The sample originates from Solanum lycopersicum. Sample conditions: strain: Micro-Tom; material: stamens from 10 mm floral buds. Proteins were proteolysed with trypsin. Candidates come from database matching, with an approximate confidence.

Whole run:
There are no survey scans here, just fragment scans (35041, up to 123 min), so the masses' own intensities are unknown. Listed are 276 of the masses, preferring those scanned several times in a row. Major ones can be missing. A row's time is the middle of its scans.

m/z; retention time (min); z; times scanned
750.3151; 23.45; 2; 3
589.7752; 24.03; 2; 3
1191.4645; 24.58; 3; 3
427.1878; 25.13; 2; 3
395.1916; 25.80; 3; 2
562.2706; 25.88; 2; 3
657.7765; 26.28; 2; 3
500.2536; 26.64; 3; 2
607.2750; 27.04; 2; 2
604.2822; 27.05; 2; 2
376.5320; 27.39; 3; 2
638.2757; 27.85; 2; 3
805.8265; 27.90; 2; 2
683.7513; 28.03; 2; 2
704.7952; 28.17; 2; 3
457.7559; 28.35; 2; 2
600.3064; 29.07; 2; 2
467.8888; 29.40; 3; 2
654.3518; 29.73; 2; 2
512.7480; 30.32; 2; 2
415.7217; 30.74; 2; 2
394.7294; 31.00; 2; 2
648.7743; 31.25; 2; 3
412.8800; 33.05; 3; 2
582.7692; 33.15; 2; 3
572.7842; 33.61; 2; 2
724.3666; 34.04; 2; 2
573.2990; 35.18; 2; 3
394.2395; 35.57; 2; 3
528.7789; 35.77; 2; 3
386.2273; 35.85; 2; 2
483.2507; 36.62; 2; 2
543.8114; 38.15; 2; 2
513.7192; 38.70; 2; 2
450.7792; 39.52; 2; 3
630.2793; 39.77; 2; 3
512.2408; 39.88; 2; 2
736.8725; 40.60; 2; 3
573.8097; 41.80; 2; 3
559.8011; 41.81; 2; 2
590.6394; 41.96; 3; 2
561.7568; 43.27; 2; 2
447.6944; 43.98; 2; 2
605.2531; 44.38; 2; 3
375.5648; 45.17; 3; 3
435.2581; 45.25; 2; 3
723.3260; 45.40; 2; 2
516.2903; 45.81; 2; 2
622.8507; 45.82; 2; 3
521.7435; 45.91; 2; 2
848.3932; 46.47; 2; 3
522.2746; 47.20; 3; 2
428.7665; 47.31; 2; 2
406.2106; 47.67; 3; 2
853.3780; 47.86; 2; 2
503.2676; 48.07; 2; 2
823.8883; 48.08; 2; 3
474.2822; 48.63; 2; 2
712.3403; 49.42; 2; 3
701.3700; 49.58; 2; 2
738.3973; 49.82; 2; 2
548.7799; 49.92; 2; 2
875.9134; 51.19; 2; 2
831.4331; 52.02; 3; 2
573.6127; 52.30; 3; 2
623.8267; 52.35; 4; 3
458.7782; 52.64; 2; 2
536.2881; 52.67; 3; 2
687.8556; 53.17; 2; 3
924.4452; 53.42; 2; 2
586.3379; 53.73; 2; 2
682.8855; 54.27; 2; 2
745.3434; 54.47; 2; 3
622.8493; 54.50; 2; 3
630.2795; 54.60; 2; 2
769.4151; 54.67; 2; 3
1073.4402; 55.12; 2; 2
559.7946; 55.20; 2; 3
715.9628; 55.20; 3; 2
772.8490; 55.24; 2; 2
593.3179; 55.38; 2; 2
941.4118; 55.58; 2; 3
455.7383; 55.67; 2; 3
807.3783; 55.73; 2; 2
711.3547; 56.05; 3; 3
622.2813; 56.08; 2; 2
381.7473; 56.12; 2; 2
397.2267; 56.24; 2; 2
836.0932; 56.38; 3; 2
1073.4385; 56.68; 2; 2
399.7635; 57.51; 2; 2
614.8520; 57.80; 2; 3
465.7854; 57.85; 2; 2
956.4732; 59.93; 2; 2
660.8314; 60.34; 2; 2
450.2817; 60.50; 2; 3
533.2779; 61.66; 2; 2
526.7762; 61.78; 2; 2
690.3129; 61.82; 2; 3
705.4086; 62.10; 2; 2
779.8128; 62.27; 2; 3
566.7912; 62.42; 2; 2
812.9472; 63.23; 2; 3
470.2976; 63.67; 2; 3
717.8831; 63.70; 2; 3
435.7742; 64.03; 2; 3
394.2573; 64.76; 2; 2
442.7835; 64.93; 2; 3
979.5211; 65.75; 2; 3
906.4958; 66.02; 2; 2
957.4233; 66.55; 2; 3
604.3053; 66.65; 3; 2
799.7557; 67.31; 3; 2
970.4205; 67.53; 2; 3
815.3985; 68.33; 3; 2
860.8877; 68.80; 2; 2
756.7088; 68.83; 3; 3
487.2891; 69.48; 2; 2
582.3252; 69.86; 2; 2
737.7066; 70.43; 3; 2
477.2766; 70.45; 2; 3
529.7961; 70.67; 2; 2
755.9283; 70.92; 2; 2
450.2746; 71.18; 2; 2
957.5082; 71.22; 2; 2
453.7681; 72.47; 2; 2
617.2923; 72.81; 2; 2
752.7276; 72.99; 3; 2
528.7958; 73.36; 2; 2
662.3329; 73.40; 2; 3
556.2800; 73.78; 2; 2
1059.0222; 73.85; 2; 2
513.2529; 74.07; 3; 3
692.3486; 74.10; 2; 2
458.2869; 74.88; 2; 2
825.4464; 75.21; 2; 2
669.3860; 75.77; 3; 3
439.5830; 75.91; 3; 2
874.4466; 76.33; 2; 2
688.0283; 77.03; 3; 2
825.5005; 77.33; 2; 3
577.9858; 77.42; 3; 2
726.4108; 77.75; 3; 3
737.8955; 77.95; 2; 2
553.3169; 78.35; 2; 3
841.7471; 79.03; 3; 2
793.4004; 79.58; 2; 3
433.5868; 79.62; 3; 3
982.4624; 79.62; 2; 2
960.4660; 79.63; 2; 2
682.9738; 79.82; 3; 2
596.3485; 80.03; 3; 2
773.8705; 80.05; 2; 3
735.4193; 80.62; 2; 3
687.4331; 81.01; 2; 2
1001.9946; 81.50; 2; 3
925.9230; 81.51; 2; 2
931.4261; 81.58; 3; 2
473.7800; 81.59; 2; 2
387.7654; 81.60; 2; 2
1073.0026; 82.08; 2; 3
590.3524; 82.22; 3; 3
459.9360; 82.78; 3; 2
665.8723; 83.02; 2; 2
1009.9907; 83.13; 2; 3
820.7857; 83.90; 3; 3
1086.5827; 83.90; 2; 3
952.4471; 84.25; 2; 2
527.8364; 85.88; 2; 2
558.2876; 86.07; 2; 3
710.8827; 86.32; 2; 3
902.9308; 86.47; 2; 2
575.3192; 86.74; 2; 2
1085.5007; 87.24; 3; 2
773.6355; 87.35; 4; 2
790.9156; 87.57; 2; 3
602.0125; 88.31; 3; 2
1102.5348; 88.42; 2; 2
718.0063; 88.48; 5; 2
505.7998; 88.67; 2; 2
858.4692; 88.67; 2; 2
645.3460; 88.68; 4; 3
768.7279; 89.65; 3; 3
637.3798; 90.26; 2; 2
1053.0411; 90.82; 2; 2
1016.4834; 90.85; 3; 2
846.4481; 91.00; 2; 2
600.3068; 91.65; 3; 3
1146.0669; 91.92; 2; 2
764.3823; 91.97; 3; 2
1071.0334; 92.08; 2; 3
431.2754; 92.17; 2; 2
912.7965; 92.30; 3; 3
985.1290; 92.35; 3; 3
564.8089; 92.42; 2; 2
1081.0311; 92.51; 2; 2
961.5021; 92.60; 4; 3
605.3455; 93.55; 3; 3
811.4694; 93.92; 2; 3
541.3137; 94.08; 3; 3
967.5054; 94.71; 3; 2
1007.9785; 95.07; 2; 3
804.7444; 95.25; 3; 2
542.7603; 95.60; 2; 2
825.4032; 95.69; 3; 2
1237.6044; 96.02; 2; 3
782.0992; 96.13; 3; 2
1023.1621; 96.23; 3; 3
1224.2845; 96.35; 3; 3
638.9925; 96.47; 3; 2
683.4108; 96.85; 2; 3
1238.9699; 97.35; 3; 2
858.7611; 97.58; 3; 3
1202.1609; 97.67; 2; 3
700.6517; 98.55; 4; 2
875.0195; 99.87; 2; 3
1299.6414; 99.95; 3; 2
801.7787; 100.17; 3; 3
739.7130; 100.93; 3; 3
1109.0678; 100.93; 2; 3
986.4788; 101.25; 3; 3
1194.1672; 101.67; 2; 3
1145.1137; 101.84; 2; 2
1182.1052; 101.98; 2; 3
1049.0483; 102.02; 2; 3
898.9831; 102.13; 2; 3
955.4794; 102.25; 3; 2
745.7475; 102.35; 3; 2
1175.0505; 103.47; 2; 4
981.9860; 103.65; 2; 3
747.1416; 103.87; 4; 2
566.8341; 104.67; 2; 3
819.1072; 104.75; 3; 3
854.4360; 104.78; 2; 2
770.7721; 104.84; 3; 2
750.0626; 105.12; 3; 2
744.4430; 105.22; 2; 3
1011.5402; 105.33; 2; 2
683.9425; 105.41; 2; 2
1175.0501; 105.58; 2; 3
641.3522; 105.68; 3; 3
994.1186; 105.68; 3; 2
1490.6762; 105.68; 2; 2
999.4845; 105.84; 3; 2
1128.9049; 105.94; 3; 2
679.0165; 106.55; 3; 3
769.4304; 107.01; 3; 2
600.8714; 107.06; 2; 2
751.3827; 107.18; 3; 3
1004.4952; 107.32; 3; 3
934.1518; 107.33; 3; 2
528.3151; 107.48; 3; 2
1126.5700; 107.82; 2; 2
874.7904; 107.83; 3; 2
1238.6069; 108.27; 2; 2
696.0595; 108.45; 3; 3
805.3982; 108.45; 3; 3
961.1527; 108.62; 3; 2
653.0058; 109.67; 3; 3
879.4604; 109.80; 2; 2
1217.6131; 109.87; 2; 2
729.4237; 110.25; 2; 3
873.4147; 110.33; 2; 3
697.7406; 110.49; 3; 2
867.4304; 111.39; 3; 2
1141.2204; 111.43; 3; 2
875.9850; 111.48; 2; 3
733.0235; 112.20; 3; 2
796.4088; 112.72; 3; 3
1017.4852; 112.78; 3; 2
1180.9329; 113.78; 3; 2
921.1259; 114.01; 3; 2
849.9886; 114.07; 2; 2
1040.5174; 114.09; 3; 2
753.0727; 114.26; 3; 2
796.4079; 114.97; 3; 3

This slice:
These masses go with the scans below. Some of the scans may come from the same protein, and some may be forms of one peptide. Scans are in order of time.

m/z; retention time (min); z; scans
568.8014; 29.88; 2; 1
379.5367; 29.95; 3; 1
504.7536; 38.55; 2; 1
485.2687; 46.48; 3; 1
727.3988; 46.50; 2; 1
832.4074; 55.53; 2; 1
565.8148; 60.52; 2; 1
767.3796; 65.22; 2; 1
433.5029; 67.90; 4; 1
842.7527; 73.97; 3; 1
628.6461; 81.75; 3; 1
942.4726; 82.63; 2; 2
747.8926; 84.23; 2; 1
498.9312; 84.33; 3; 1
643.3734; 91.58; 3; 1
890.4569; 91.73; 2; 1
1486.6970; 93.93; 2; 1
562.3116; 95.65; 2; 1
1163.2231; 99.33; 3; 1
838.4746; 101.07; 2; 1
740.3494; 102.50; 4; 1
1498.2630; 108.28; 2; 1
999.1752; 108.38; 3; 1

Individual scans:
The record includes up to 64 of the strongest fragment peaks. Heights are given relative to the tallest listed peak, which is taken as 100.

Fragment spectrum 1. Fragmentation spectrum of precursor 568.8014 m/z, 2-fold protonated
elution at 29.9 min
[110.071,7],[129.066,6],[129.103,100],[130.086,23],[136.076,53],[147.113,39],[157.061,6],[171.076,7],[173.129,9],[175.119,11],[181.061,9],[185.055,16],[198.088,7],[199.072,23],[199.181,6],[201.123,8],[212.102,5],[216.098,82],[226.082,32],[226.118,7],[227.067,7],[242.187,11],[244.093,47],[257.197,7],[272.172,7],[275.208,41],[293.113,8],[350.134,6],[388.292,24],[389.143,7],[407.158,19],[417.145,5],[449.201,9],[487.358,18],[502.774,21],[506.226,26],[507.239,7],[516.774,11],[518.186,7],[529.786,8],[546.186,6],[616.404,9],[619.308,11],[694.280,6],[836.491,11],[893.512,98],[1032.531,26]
Possible identities:
#1 NEGGYEVIKK, 99%
Source protein: Glutamine synthetase (gts1, A0A3Q7FXP7)
Annotation: y1-H2O (129.103); y8 (893.512); a2 (216.098); Y immonium (136.076); b2 (244.093); y2 (275.208); y1 (147.113); b2-H2O (226.082); y3 (388.292); y1-NH3 (130.086); y9-H2O++ (502.774); internal EGGY (407.158); y4 (487.358); y7 (836.491); internal IK (242.187); y5 (616.404); internal GYEV (449.201); internal YE (293.113); y2-H2O (257.197); b2-NH3 (227.067); internal GYE (350.134)

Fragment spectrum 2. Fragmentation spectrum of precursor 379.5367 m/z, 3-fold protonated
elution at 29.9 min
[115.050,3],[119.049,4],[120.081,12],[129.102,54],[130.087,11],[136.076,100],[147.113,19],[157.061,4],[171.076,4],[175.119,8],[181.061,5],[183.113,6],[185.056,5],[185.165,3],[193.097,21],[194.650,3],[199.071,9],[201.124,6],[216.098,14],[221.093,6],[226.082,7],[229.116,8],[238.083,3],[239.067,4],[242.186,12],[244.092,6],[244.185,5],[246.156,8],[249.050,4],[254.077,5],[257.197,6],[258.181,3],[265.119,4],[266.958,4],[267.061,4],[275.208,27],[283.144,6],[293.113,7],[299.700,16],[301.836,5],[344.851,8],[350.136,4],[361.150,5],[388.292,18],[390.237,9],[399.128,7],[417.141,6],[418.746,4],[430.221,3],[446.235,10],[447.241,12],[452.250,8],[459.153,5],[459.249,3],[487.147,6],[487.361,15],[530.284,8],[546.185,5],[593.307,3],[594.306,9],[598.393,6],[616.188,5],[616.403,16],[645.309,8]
The same neutral mass as scan 1, in a different charge state and at about the same time. Shared peaks include that scan's b2, y1, y2, y3, y4 and y5.
Possible identities:
#1 NEGGYEVIKK, 99%
Source protein: Glutamine synthetase (gts1, A0A3Q7FXP7)
Annotation: Y immonium (136.076); y1-H2O (129.102); y2 (275.208); internal GY-CO (193.097); y1 (147.113); y3 (388.292); y5 (616.403); y5-H2O++ (299.700); y4 (487.361); a2 (216.098); internal IK (242.186); y1-NH3 (130.087); y6++ (390.237); internal EV (229.116); b2-H2O (226.082); internal YE (293.113); y5-H2O (598.393); b2 (244.092); y2-H2O (257.197); internal EV-CO (201.124); internal GY (221.093); y4++ (244.185); y7++ (418.746); internal YE-CO (265.119); internal GYE (350.136); y3++ (194.650); y2-NH3 (258.181); internal GG (115.050)

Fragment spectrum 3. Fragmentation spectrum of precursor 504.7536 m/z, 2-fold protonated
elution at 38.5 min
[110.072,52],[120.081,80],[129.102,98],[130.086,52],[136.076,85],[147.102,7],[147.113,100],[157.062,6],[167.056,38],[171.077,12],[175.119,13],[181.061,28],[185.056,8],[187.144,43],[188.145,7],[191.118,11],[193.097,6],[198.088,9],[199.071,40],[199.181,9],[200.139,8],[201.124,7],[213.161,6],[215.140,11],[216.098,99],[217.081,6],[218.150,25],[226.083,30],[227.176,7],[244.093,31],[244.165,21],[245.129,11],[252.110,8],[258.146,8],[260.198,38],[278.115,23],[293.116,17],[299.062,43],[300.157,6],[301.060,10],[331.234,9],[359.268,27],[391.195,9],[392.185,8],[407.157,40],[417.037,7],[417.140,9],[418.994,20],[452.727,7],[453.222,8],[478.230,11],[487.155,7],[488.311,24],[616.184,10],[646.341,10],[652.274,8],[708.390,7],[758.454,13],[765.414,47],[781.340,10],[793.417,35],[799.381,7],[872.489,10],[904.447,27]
Relative to scan 1, this peptide measures about 128.10 Da lighter. The peaks in common include that scan's b2 and y1. Moved by the same mass: that scan's y3 to 260.198 (y2 here), y4 to 359.268 (y3 here), y5 to 488.311 (y4 here), y7 to 708.390 (y6 here), y8 to 765.414 (y7 here).
Possible identities:
#1 NEGGYEVIK, 90%
Source protein: Glutamine synthetase (gts1, A0A3Q7FXP7)
Annotation: y1 (147.113); a2 (216.098); y1-H2O (129.102); Y immonium (136.076); y1-NH3 (130.086); y7 (765.414); internal EGGY (407.157); y2 (260.198); b2 (244.093); b2-H2O (226.083); y3 (359.268); y4 (488.311); internal GGY (278.115); y6 (708.390)

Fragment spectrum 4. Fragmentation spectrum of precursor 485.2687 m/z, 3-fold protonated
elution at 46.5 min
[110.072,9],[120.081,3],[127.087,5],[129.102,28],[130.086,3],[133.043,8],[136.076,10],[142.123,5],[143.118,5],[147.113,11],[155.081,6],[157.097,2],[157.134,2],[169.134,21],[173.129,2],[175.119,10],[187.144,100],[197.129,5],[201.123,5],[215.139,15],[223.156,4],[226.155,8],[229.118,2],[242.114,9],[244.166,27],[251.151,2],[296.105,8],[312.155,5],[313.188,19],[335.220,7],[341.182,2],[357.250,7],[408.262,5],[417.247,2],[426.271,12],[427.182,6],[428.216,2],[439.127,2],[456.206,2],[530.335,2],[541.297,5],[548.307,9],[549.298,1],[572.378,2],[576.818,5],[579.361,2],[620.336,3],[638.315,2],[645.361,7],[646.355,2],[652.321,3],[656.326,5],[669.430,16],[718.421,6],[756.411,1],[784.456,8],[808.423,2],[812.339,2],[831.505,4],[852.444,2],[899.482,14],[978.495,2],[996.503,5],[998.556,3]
Possible identities:
#1 TLSGPVDDPSKLPK, 99%
Source protein: Glutamine synthetase (gts1, A0A3Q7FXP7)
Annotation: a2 (187.144); y1-H2O (129.102); y2 (244.166); internal PSK (313.188); y6 (669.430); b2 (215.139); y8 (899.482); internal PSKL (426.271); y1 (147.113); y10++ (548.307); internal SGP (242.114); y2-H2O (226.155); y7 (784.456); y3 (357.250); y6++ (335.220); internal GP (155.081); internal PVDD (427.182); y11++ (576.818); b2-H2O (197.129); internal LS (201.123); internal PVD (312.155); internal GP-CO (127.087); y9 (998.556); y1-NH3 (130.086); y12++ (620.336); internal LS-CO (173.129); internal DPSK (428.216); y5 (572.378); b4-H2O (341.182)

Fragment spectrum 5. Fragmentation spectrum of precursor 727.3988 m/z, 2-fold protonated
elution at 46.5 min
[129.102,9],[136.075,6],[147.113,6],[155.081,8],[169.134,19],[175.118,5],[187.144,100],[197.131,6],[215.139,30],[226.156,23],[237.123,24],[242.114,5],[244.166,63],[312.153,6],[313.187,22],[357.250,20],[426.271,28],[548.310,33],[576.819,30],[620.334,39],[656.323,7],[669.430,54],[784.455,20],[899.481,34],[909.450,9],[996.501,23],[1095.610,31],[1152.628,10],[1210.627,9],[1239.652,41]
Same neutral mass as scan 4, at another charge and at about the same time. The peaks in common include that scan's y2, y3, y6, y7, y8, y10++, y11++ and y12++.
Possible identities:
#1 TLSGPVDDPSKLPK, 99%
Source protein: Glutamine synthetase (gts1, A0A3Q7FXP7)
Annotation: a2 (187.144); y2 (244.166); y6 (669.430); y12 (1239.652); y12++ (620.334); y8 (899.481); y10++ (548.310); y10 (1095.610); y11++ (576.819); b2 (215.139); internal PSKL (426.271); y2-H2O (226.156); internal PSK (313.187); y7 (784.455); y3 (357.250); y11 (1152.628); b12 (1210.627); y1-H2O (129.102); internal GP (155.081); y1 (147.113); b2-H2O (197.131); internal SGP (242.114)

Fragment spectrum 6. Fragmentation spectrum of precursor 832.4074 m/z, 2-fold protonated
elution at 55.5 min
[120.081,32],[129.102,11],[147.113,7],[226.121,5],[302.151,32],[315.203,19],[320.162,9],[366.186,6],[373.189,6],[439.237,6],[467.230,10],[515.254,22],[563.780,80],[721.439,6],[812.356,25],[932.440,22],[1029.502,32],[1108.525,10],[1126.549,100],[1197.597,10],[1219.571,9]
Possible identities: none found

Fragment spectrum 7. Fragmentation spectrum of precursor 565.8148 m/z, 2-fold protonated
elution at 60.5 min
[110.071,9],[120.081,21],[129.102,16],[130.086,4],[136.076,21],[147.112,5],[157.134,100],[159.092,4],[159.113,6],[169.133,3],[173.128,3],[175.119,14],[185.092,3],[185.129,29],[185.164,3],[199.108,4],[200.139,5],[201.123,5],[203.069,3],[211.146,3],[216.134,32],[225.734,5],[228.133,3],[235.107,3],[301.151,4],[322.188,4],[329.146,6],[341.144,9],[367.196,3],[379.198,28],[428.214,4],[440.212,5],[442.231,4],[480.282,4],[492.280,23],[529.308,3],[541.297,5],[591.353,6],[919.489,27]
Possible identities: no peptide assigned

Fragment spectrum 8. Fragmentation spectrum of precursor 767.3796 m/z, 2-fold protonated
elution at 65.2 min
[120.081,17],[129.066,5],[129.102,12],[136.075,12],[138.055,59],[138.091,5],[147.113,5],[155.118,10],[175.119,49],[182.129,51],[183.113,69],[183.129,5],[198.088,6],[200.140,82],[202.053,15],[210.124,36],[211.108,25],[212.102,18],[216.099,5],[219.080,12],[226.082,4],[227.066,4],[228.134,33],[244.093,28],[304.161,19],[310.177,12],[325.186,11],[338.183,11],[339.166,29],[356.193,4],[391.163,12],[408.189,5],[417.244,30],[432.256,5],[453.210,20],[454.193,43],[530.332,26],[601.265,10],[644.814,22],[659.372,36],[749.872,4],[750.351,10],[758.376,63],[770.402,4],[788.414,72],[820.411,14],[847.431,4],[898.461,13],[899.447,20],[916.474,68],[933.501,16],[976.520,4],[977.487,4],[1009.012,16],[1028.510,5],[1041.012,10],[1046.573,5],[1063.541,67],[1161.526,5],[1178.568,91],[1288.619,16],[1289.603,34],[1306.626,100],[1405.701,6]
Possible identities:
#1 QVQDFQEEILER, 99%
Source protein: Uncharacterized protein (A0A3Q7I4X2)
Annotation: y10 (1306.626); y9 (1178.568); a2 (200.140); y6 (788.414); y7 (916.474); y8 (1063.541); precursor-H2O++ (758.376); y1 (175.119); b4-NH3 (454.193); b2-H2O (210.124); y5 (659.372); y10-NH3 (1289.603); b2 (228.134); y3 (417.244); b3-NH3 (339.166); internal QD (244.093); y4 (530.332); b2-NH3 (211.108); y10-H2O++ (644.814); b4-H2O (453.210); y7-NH3 (899.447); y2 (304.161); F immonium (120.081); y10-H2O (1288.619); y7-H2O (898.461); internal QDF (391.163); b3-H2O (338.183); b5-NH3 (601.265); y11 (1405.701); internal QD-CO (216.099); b3 (356.193); y6-H2O (770.402)

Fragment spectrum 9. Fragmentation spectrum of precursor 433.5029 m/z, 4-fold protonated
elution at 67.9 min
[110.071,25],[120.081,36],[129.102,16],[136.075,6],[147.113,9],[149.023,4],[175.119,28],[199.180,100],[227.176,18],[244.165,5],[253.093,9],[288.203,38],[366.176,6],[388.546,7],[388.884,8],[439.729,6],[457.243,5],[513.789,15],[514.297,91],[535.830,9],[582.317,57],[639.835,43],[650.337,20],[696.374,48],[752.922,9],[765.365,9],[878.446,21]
Possible identities:
#1 LLILDHIQRDPELR, 99%
Source protein: SAM domain-containing protein (A0A3Q7FK03)
Annotation: a2 (199.180); y4 (514.297); y9++ (582.317); y11++ (696.374); y10++ (639.835); y2 (288.203); y1 (175.119); H immonium (110.071); b2 (227.176); y8++ (513.789); y12++ (752.922); internal DH (253.093); y9+++ iso1 (388.884); y9+++ (388.546); internal LDH (366.176); y7++ (457.243)

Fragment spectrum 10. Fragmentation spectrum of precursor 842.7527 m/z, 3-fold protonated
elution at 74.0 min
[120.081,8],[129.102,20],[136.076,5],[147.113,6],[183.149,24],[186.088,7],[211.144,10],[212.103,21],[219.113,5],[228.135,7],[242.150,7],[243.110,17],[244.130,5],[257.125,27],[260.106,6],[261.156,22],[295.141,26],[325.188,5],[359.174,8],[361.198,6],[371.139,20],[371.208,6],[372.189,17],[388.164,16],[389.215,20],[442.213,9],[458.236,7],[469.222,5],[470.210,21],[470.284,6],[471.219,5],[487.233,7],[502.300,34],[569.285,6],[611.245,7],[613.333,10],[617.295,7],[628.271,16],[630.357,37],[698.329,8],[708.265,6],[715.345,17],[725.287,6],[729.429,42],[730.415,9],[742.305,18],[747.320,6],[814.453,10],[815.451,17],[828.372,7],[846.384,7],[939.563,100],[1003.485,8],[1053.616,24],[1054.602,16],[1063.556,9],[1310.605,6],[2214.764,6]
Possible identities:
#1 QGAMVVEMPNSSNQNPIVQLQNK, 99%
Source protein: SAM domain-containing protein (A0A3Q7FK03)
Annotation: y8 (939.563); y6 (729.429); y5 (630.357); y4 (502.300); b3 (257.125); internal PI-CO (183.149); y9 (1053.616); y2 (261.156); b5-NH3 (470.210); internal PN (212.103); b4-NH3 (371.139); y1-H2O (129.102); y3 (389.215); internal NQ (243.110); b7 (715.345); y3-NH3 (372.189); b4 (388.164); internal PNSSNQ (628.271); internal PI (211.144); y5-NH3 (613.333); internal GAMV (359.174); b8-H2O (828.372); b5 (487.233); b8 (846.384); b2 (186.088); internal QL (242.150); internal VQ (228.135); internal GAM (260.106); y1 (147.113); y8++ (470.284); internal NPI (325.188); y2-NH3 (244.130); b5-H2O (469.222)

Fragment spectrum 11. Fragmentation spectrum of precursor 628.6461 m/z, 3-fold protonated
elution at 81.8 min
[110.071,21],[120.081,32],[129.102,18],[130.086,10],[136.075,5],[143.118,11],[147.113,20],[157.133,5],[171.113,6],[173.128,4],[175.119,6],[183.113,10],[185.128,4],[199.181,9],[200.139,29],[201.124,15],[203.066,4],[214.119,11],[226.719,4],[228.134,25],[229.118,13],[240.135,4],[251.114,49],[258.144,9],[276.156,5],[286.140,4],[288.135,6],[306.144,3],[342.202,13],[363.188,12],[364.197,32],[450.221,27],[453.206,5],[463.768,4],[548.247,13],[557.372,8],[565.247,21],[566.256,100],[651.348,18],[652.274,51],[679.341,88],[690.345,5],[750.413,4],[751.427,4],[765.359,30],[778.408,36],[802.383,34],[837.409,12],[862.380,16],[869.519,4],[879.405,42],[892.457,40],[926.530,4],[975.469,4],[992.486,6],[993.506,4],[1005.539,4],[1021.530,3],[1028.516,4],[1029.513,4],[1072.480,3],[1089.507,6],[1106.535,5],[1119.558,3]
Possible identities:
#1 [Acetyl]-AHLSDLVNLNLSDSSEK, 90%
Source protein: Glutamine synthetase (gts1, A0A3Q7FXP7)
Annotation: b5 (566.256); b6 (679.341); y6 (652.274); b2 (251.114); y8 (879.405); b8 (892.457); b7 (778.408); b3 (364.197); y7 (765.359); internal NL-CO (200.139); y4 (450.221); internal NL (228.134); H immonium (110.071); y5 (565.247); y1 (147.113); y1-H2O (129.102); b12-H2O++ (651.348); y8-NH3 (862.380); internal LS (201.124); internal DL (229.118); b5-H2O (548.247); y3 (363.188); internal VN (214.119); y1-NH3 (130.086); internal LS-H2O (183.113); y2-H2O (258.144); y10-NH3 (1089.507); y9 (992.486); y2 (276.156); internal HLSD (453.206); y10 (1106.535); internal SD (203.066); y9-NH3 (975.469); a7 (750.413); b9 (1005.539); internal LS-CO (173.128)

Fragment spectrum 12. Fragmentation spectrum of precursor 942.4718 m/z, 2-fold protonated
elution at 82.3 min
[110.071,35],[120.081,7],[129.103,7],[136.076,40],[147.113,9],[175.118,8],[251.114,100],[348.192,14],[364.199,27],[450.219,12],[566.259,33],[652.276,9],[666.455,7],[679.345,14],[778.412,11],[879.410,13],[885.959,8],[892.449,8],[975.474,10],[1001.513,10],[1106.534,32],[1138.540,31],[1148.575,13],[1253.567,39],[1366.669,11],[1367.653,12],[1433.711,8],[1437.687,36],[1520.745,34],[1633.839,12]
Same neutral mass as scan 11, at another charge. Recurring here: that scan's b6, b7, b8, y1, y4, y6, y8 and y10.
Possible identities:
#1 [Acetyl]-AHLSDLVNLNLSDSSEK, 99%
Source protein: Glutamine synthetase (gts1, A0A3Q7FXP7)
Annotation: b2 (251.114); H immonium (110.071); y14 (1520.745); b5 (566.259); y10 (1106.534); b3 (364.199); b6 (679.345); y8 (879.410); y15 (1633.839); y4 (450.219); b7 (778.412); y9-NH3 (975.474); y6 (652.276); y1 (147.113); y13 (1433.711); b8 (892.449); y16++ (885.959); y1-H2O (129.103)

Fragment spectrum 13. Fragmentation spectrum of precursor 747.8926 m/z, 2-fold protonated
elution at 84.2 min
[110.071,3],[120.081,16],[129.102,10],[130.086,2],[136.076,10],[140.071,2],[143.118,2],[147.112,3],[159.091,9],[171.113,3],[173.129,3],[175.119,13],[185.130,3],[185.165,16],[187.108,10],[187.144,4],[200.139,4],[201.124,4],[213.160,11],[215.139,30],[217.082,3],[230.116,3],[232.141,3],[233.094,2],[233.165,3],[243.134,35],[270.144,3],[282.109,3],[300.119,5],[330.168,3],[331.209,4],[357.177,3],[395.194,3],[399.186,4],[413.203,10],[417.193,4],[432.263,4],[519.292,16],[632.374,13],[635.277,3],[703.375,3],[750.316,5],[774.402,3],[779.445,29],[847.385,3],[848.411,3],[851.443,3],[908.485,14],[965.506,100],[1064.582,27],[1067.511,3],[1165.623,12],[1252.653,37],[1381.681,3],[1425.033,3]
Possible identities:
#1 IESTVGEFLSTVGR, 99%
Source protein: Uncharacterized protein (A0A3Q7I4X2)
Annotation: y9 (965.506); y12 (1252.653); b2 (243.134); a2 (215.139); y7 (779.445); y10 (1064.582); y5 (519.292); F immonium (120.081); y8 (908.485); y6 (632.374); y1 (175.119); y11 (1165.623); b4-H2O (413.203); internal TV (201.124); y4 (432.263); y3 (331.209); y2 (232.141); internal ES (217.082); b3 (330.168); internal TV-CO (173.129)

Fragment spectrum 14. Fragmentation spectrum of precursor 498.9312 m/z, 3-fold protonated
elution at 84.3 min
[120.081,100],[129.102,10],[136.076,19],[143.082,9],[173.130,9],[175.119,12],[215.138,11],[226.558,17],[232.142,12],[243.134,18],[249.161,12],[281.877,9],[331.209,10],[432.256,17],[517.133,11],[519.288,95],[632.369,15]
Same neutral mass as scan 13, at another charge and at about the same time. Shared peaks include that scan's b2, y1, y2, y3, y4, y5 and y6.
Possible identities:
#1 IESTVGEFLSTVGR, 99%
Source protein: Uncharacterized protein (A0A3Q7I4X2)
Annotation: F immonium (120.081); y5 (519.288); b2 (243.134); y4 (432.256); y6 (632.369); y1 (175.119); y2 (232.142); a2 (215.138); y3 (331.209)

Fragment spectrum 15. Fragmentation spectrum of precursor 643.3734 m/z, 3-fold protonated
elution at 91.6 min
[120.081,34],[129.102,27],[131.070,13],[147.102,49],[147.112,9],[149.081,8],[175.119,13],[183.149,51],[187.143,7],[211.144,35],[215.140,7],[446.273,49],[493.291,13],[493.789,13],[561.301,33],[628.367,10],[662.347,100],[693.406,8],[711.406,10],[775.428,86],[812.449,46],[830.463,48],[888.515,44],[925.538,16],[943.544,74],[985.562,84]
Possible identities:
#1 KGLLTDTTLPLLTDSALR, 99%
Source protein: SAM domain-containing protein (A0A3Q7FK03)
Annotation: y6 (662.347); y7 (775.428); y9 (985.562); b9 (943.544); internal LP-CO (183.149); y4 (446.273); b8 (830.463); b8-H2O (812.449); y8 (888.515); internal LP (211.144); y5 (561.301); b9-H2O (925.538); y1 (175.119); y9++ iso1 (493.789); y9++ (493.291); b7-H2O (711.406); b6 (628.367); internal LT-CO (187.143); internal LT (215.140)

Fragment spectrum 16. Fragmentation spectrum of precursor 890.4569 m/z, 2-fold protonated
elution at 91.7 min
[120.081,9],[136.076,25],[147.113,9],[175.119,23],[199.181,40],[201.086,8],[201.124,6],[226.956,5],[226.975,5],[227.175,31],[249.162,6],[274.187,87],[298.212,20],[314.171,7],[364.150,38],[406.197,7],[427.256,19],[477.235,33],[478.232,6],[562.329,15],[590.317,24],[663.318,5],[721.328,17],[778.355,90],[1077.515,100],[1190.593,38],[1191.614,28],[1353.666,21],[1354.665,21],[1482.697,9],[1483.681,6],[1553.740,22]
Possible identities:
#1 IIAEYIWIGGSGMDVR, 99%
Source protein: Glutamine synthetase (gts1, A0A3Q7FXP7)
Annotation: y10 (1077.515); y8 (778.355); y2 (274.187); a2 (199.181); internal AEY (364.150); y11 (1190.593); internal IAEY (477.235); b2 (227.175); Y immonium (136.076); b5 (590.317); y1 (175.119); y14 (1553.740); y12 iso1 (1354.665); y12 (1353.666); b3 (298.212); b4 (427.256); y7 (721.328); y13 (1482.697); internal AE (201.086); internal IAE (314.171); internal EYI (406.197)

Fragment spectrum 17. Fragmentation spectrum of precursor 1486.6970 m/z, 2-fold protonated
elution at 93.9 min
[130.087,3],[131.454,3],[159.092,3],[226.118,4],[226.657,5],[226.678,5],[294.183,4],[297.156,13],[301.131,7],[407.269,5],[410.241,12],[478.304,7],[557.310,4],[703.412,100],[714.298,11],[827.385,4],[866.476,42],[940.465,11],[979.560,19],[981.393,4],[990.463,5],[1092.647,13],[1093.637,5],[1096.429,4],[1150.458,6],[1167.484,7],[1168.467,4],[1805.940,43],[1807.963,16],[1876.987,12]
Possible identities:
#1 WNYDGSSTGQAPGEDSEVILYPQAIFK, 90%
Source protein: Glutamine synthetase (gts1, A0A3Q7FXP7)
Annotation: y6 (703.412); y16 (1805.940); y7 (866.476); y8 (979.560); y9 (1092.647); internal QAP (297.156); y17 (1876.987); internal PQAI (410.241); y4 (478.304); b11 (1167.484); b2 (301.131); b11-NH3 (1150.458); y3 (407.269); internal PQAIF (557.310); b10 (1096.429); y2 (294.183); internal PQ (226.118); W immonium (159.092); y1-NH3 (130.087)

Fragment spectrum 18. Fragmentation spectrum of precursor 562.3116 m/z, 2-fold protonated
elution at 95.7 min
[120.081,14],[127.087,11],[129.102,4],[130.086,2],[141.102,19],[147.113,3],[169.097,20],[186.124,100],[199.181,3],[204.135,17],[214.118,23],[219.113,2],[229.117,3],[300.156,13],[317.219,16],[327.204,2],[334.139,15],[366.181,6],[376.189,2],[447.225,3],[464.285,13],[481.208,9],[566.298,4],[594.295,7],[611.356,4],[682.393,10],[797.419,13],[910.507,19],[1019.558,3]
Possible identities:
#1 NVLDAFFLGK, 99%
Source protein: Uncharacterized protein (A0A3Q7I4X2)
Annotation: a2 (186.124); b2 (214.118); y8 (910.507); y2 (204.135); y3 (317.219); internal DAF (334.139); F immonium (120.081); internal LDA (300.156); y7 (797.419); y4 (464.285); y6 (682.393); internal DAFF (481.208); internal AFF (366.181); y5 (611.356); y1-H2O (129.102); internal LD (229.117); internal LDAF (447.225); y1 (147.113); internal AF (219.113); b3 (327.204); y1-NH3 (130.086)

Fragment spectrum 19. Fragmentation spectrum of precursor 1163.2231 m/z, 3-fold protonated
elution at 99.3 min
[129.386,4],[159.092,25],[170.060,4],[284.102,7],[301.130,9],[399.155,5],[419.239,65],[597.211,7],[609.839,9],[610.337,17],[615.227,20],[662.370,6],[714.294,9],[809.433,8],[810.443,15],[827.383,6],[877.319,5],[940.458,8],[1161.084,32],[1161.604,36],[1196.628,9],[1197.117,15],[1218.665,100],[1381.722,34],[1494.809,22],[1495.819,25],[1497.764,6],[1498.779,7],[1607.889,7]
Relative to scan 17, this peptide measures about 515.27 Da heavier. Recurring here: scan 17's b2. Moved by the same mass: scan 17's y2 to 809.433 (y6 here), y6 to 1218.665 (y10 here), y7 to 1381.722 (y11 here), y8 to 1494.809 (y12 here), y9 to 1607.889 (y13 here).
Possible identities:
#1 WNYDGSSTGQAPGEDSEVILYPQAIFKDPFR, 90%
Source protein: Glutamine synthetase (gts1, A0A3Q7FXP7)
Annotation: y10 (1218.665); y3 (419.239); y11 (1381.722); y20++ (1161.084); W immonium (159.092); y12 iso1 (1495.819); y12 (1494.809); internal PGEDSE (615.227); y10++ (609.839); b2 (301.130); y21++ (1196.628); y6 (809.433); y13 (1607.889); b2-NH3 (284.102); y5 (662.370)

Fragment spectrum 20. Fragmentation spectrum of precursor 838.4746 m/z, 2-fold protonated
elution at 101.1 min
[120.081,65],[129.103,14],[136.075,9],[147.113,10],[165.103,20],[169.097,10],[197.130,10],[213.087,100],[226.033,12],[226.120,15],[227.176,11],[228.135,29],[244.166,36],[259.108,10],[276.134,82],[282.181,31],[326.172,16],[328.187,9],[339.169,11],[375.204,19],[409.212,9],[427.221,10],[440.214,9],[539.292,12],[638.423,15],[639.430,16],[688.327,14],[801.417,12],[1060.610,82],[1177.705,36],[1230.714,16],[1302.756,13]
Possible identities:
#1 FQVAGLPTNIDFIIK, 90%
Source protein: Methylcrotonoyl-CoA carboxylase subunit alpha, mitochondrial (LOC543993, A0A3Q7I603)
Annotation: b2 (276.134); y9 (1060.610); F immonium (120.081); internal VAG (228.135); b3 (375.204); y11 (1230.714); y1-H2O (129.103); internal PTNIDF (688.327); y1 (147.113); b2-NH3 (259.108)

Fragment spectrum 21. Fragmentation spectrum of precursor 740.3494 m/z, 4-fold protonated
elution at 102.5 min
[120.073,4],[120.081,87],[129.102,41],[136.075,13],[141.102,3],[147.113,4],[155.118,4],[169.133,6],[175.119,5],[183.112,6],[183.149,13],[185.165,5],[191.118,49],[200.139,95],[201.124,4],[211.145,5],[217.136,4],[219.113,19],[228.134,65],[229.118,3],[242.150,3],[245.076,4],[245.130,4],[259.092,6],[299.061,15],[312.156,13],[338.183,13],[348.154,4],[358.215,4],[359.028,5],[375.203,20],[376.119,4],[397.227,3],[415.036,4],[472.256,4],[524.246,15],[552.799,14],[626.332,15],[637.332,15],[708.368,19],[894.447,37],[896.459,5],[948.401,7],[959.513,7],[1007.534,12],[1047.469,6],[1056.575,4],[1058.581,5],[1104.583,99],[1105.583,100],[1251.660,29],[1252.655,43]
Possible identities: no confident match
Seems to contain ions of: NIFPIWALGEYR (2+), giving y1 (175.119); b2 (228.134); y2 (338.183); b3 (375.203); b4 (472.256); y4 (524.246); y5 (637.332); y6 (708.368); y7 (894.447); y8 (1007.534); y9 (1104.583); y10 (1251.660)

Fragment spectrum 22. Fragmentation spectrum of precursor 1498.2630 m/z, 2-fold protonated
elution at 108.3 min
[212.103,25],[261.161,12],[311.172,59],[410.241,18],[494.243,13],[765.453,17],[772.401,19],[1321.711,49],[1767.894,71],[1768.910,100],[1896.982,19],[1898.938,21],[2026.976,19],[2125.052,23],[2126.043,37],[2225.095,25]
Possible identities:
#1 IFSNPNVVVEEPWYGLEQEYTLLQK, 90%
Source protein: Glutamine synthetase (gts1, A0A3Q7FXP7)
Annotation: y14 iso1 (1768.910); y14 (1767.894); internal PNV (311.172); y11 (1321.711); y17 iso1 (2126.043); y17 (2125.052); b7 (772.401); internal PNVV (410.241); y6 (765.453); b2 (261.161)

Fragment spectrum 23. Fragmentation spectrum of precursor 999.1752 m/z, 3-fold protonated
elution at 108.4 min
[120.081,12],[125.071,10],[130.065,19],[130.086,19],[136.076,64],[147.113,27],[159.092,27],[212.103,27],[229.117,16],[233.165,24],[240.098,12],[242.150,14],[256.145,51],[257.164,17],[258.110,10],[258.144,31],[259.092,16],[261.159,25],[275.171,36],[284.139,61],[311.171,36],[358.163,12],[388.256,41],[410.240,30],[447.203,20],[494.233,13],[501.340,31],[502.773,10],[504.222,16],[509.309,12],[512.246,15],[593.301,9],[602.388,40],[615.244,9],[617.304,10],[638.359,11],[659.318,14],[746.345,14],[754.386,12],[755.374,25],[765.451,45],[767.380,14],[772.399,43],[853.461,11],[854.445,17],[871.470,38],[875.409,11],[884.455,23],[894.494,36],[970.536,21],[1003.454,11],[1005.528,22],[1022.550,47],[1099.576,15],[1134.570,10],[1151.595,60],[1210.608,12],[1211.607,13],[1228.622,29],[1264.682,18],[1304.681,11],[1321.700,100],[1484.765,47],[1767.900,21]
The same neutral mass as scan 22, in a different charge state and at about the same time. The peaks in common include that scan's b2, b7, y6, y11 and y14.
Possible identities:
#1 IFSNPNVVVEEPWYGLEQEYTLLQK, 99%
Source protein: Glutamine synthetase (gts1, A0A3Q7FXP7)
Annotation: y11 (1321.700); Y immonium (136.076); internal PW (284.139); y9 (1151.595); internal PW-CO (256.145); y12 (1484.765); y8 (1022.550); y6 (765.451); b7 (772.399); y3 (388.256); y5 (602.388); b8 (871.470); internal PNV (311.171); y7 (894.494); y2 (275.171); y4 (501.340); y2-NH3 (258.144); internal PNVV (410.240); b11 (1228.622); internal NP (212.103); W immonium (159.092); y1 (147.113); b7-NH3 (755.374); b2 (261.159); a2 (233.165); y14++ (884.455); y8-NH3 (1005.528); y14 (1767.900); b9 (970.536); internal PWY (447.203); y1-NH3 (130.086); y10 (1264.682); b8-NH3 (854.445); internal PWYG (504.222); internal EE (259.092); internal VE (229.117); b10 (1099.576); internal LQ (242.150); b11-H2O iso1 (1211.607); b11-H2O (1210.608); internal PNVVV (509.309); internal EQ-H2O (240.098); F immonium (120.081); internal VEE (358.163); b7-H2O (754.386); b8-H2O (853.461); y11-NH3 (1304.681); y9-NH3 (1134.570); internal EQ (258.110); internal PWYGL (617.304); y8-H2O++ (502.773)

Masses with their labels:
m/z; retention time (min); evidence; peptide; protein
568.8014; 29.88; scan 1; NEGGYEVIKK; gts1
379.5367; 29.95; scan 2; NEGGYEVIKK; gts1
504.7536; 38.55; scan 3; NEGGYEVIK; gts1
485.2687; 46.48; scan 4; TLSGPVDDPSKLPK; gts1
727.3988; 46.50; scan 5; TLSGPVDDPSKLPK; gts1
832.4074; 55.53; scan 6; unlabelled; -
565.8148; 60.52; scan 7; unlabelled; -
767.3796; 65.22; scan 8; QVQDFQEEILER; Uncharacterized protein (A0A3Q7I4X2)
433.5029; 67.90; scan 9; LLILDHIQRDPELR; SAM domain-containing protein (A0A3Q7FK03)
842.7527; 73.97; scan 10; QGAMVVEMPNSSNQNPIVQLQNK; SAM domain-containing protein (A0A3Q7FK03)
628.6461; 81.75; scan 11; [Acetyl]-AHLSDLVNLNLSDSSEK; gts1
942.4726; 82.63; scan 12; [Acetyl]-AHLSDLVNLNLSDSSEK; gts1
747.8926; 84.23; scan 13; IESTVGEFLSTVGR; Uncharacterized protein (A0A3Q7I4X2)
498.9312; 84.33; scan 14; IESTVGEFLSTVGR; Uncharacterized protein (A0A3Q7I4X2)
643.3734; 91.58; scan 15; KGLLTDTTLPLLTDSALR; SAM domain-containing protein (A0A3Q7FK03)
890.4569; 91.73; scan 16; IIAEYIWIGGSGMDVR; gts1
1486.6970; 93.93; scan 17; WNYDGSSTGQAPGEDSEVILYPQAIFK; gts1
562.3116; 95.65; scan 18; NVLDAFFLGK; Uncharacterized protein (A0A3Q7I4X2)
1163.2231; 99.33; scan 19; WNYDGSSTGQAPGEDSEVILYPQAIFKDPFR; gts1
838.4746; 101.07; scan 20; FQVAGLPTNIDFIIK; Methylcrotonoyl-CoA carboxylase subunit alpha, mitochondrial (A0A3Q7I603)
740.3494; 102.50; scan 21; unlabelled; -
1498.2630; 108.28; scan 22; IFSNPNVVVEEPWYGLEQEYTLLQK; gts1
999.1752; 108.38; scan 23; IFSNPNVVVEEPWYGLEQEYTLLQK; gts1

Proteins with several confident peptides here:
- Scans 1, 2, 3, 4, 5, 11, 12, 16, 17, 19, 22 and 23: 8 peptides of Glutamine synthetase (gts1, A0A3Q7FXP7). These scans cover residues 2-34, 39-83, 113-137 and 259-268 of its 356 residues.
- Scans 8, 13, 14 and 18: 3 peptides of Uncharacterized protein (A0A3Q7I4X2). These scans cover residues 93-102, 112-125 and 133-144 of its 207 residues.
- Scans 9, 10 and 15: 3 peptides of SAM domain-containing protein (A0A3Q7FK03). These scans cover residues 48-70, 258-275 and 285-298 of its 302 residues.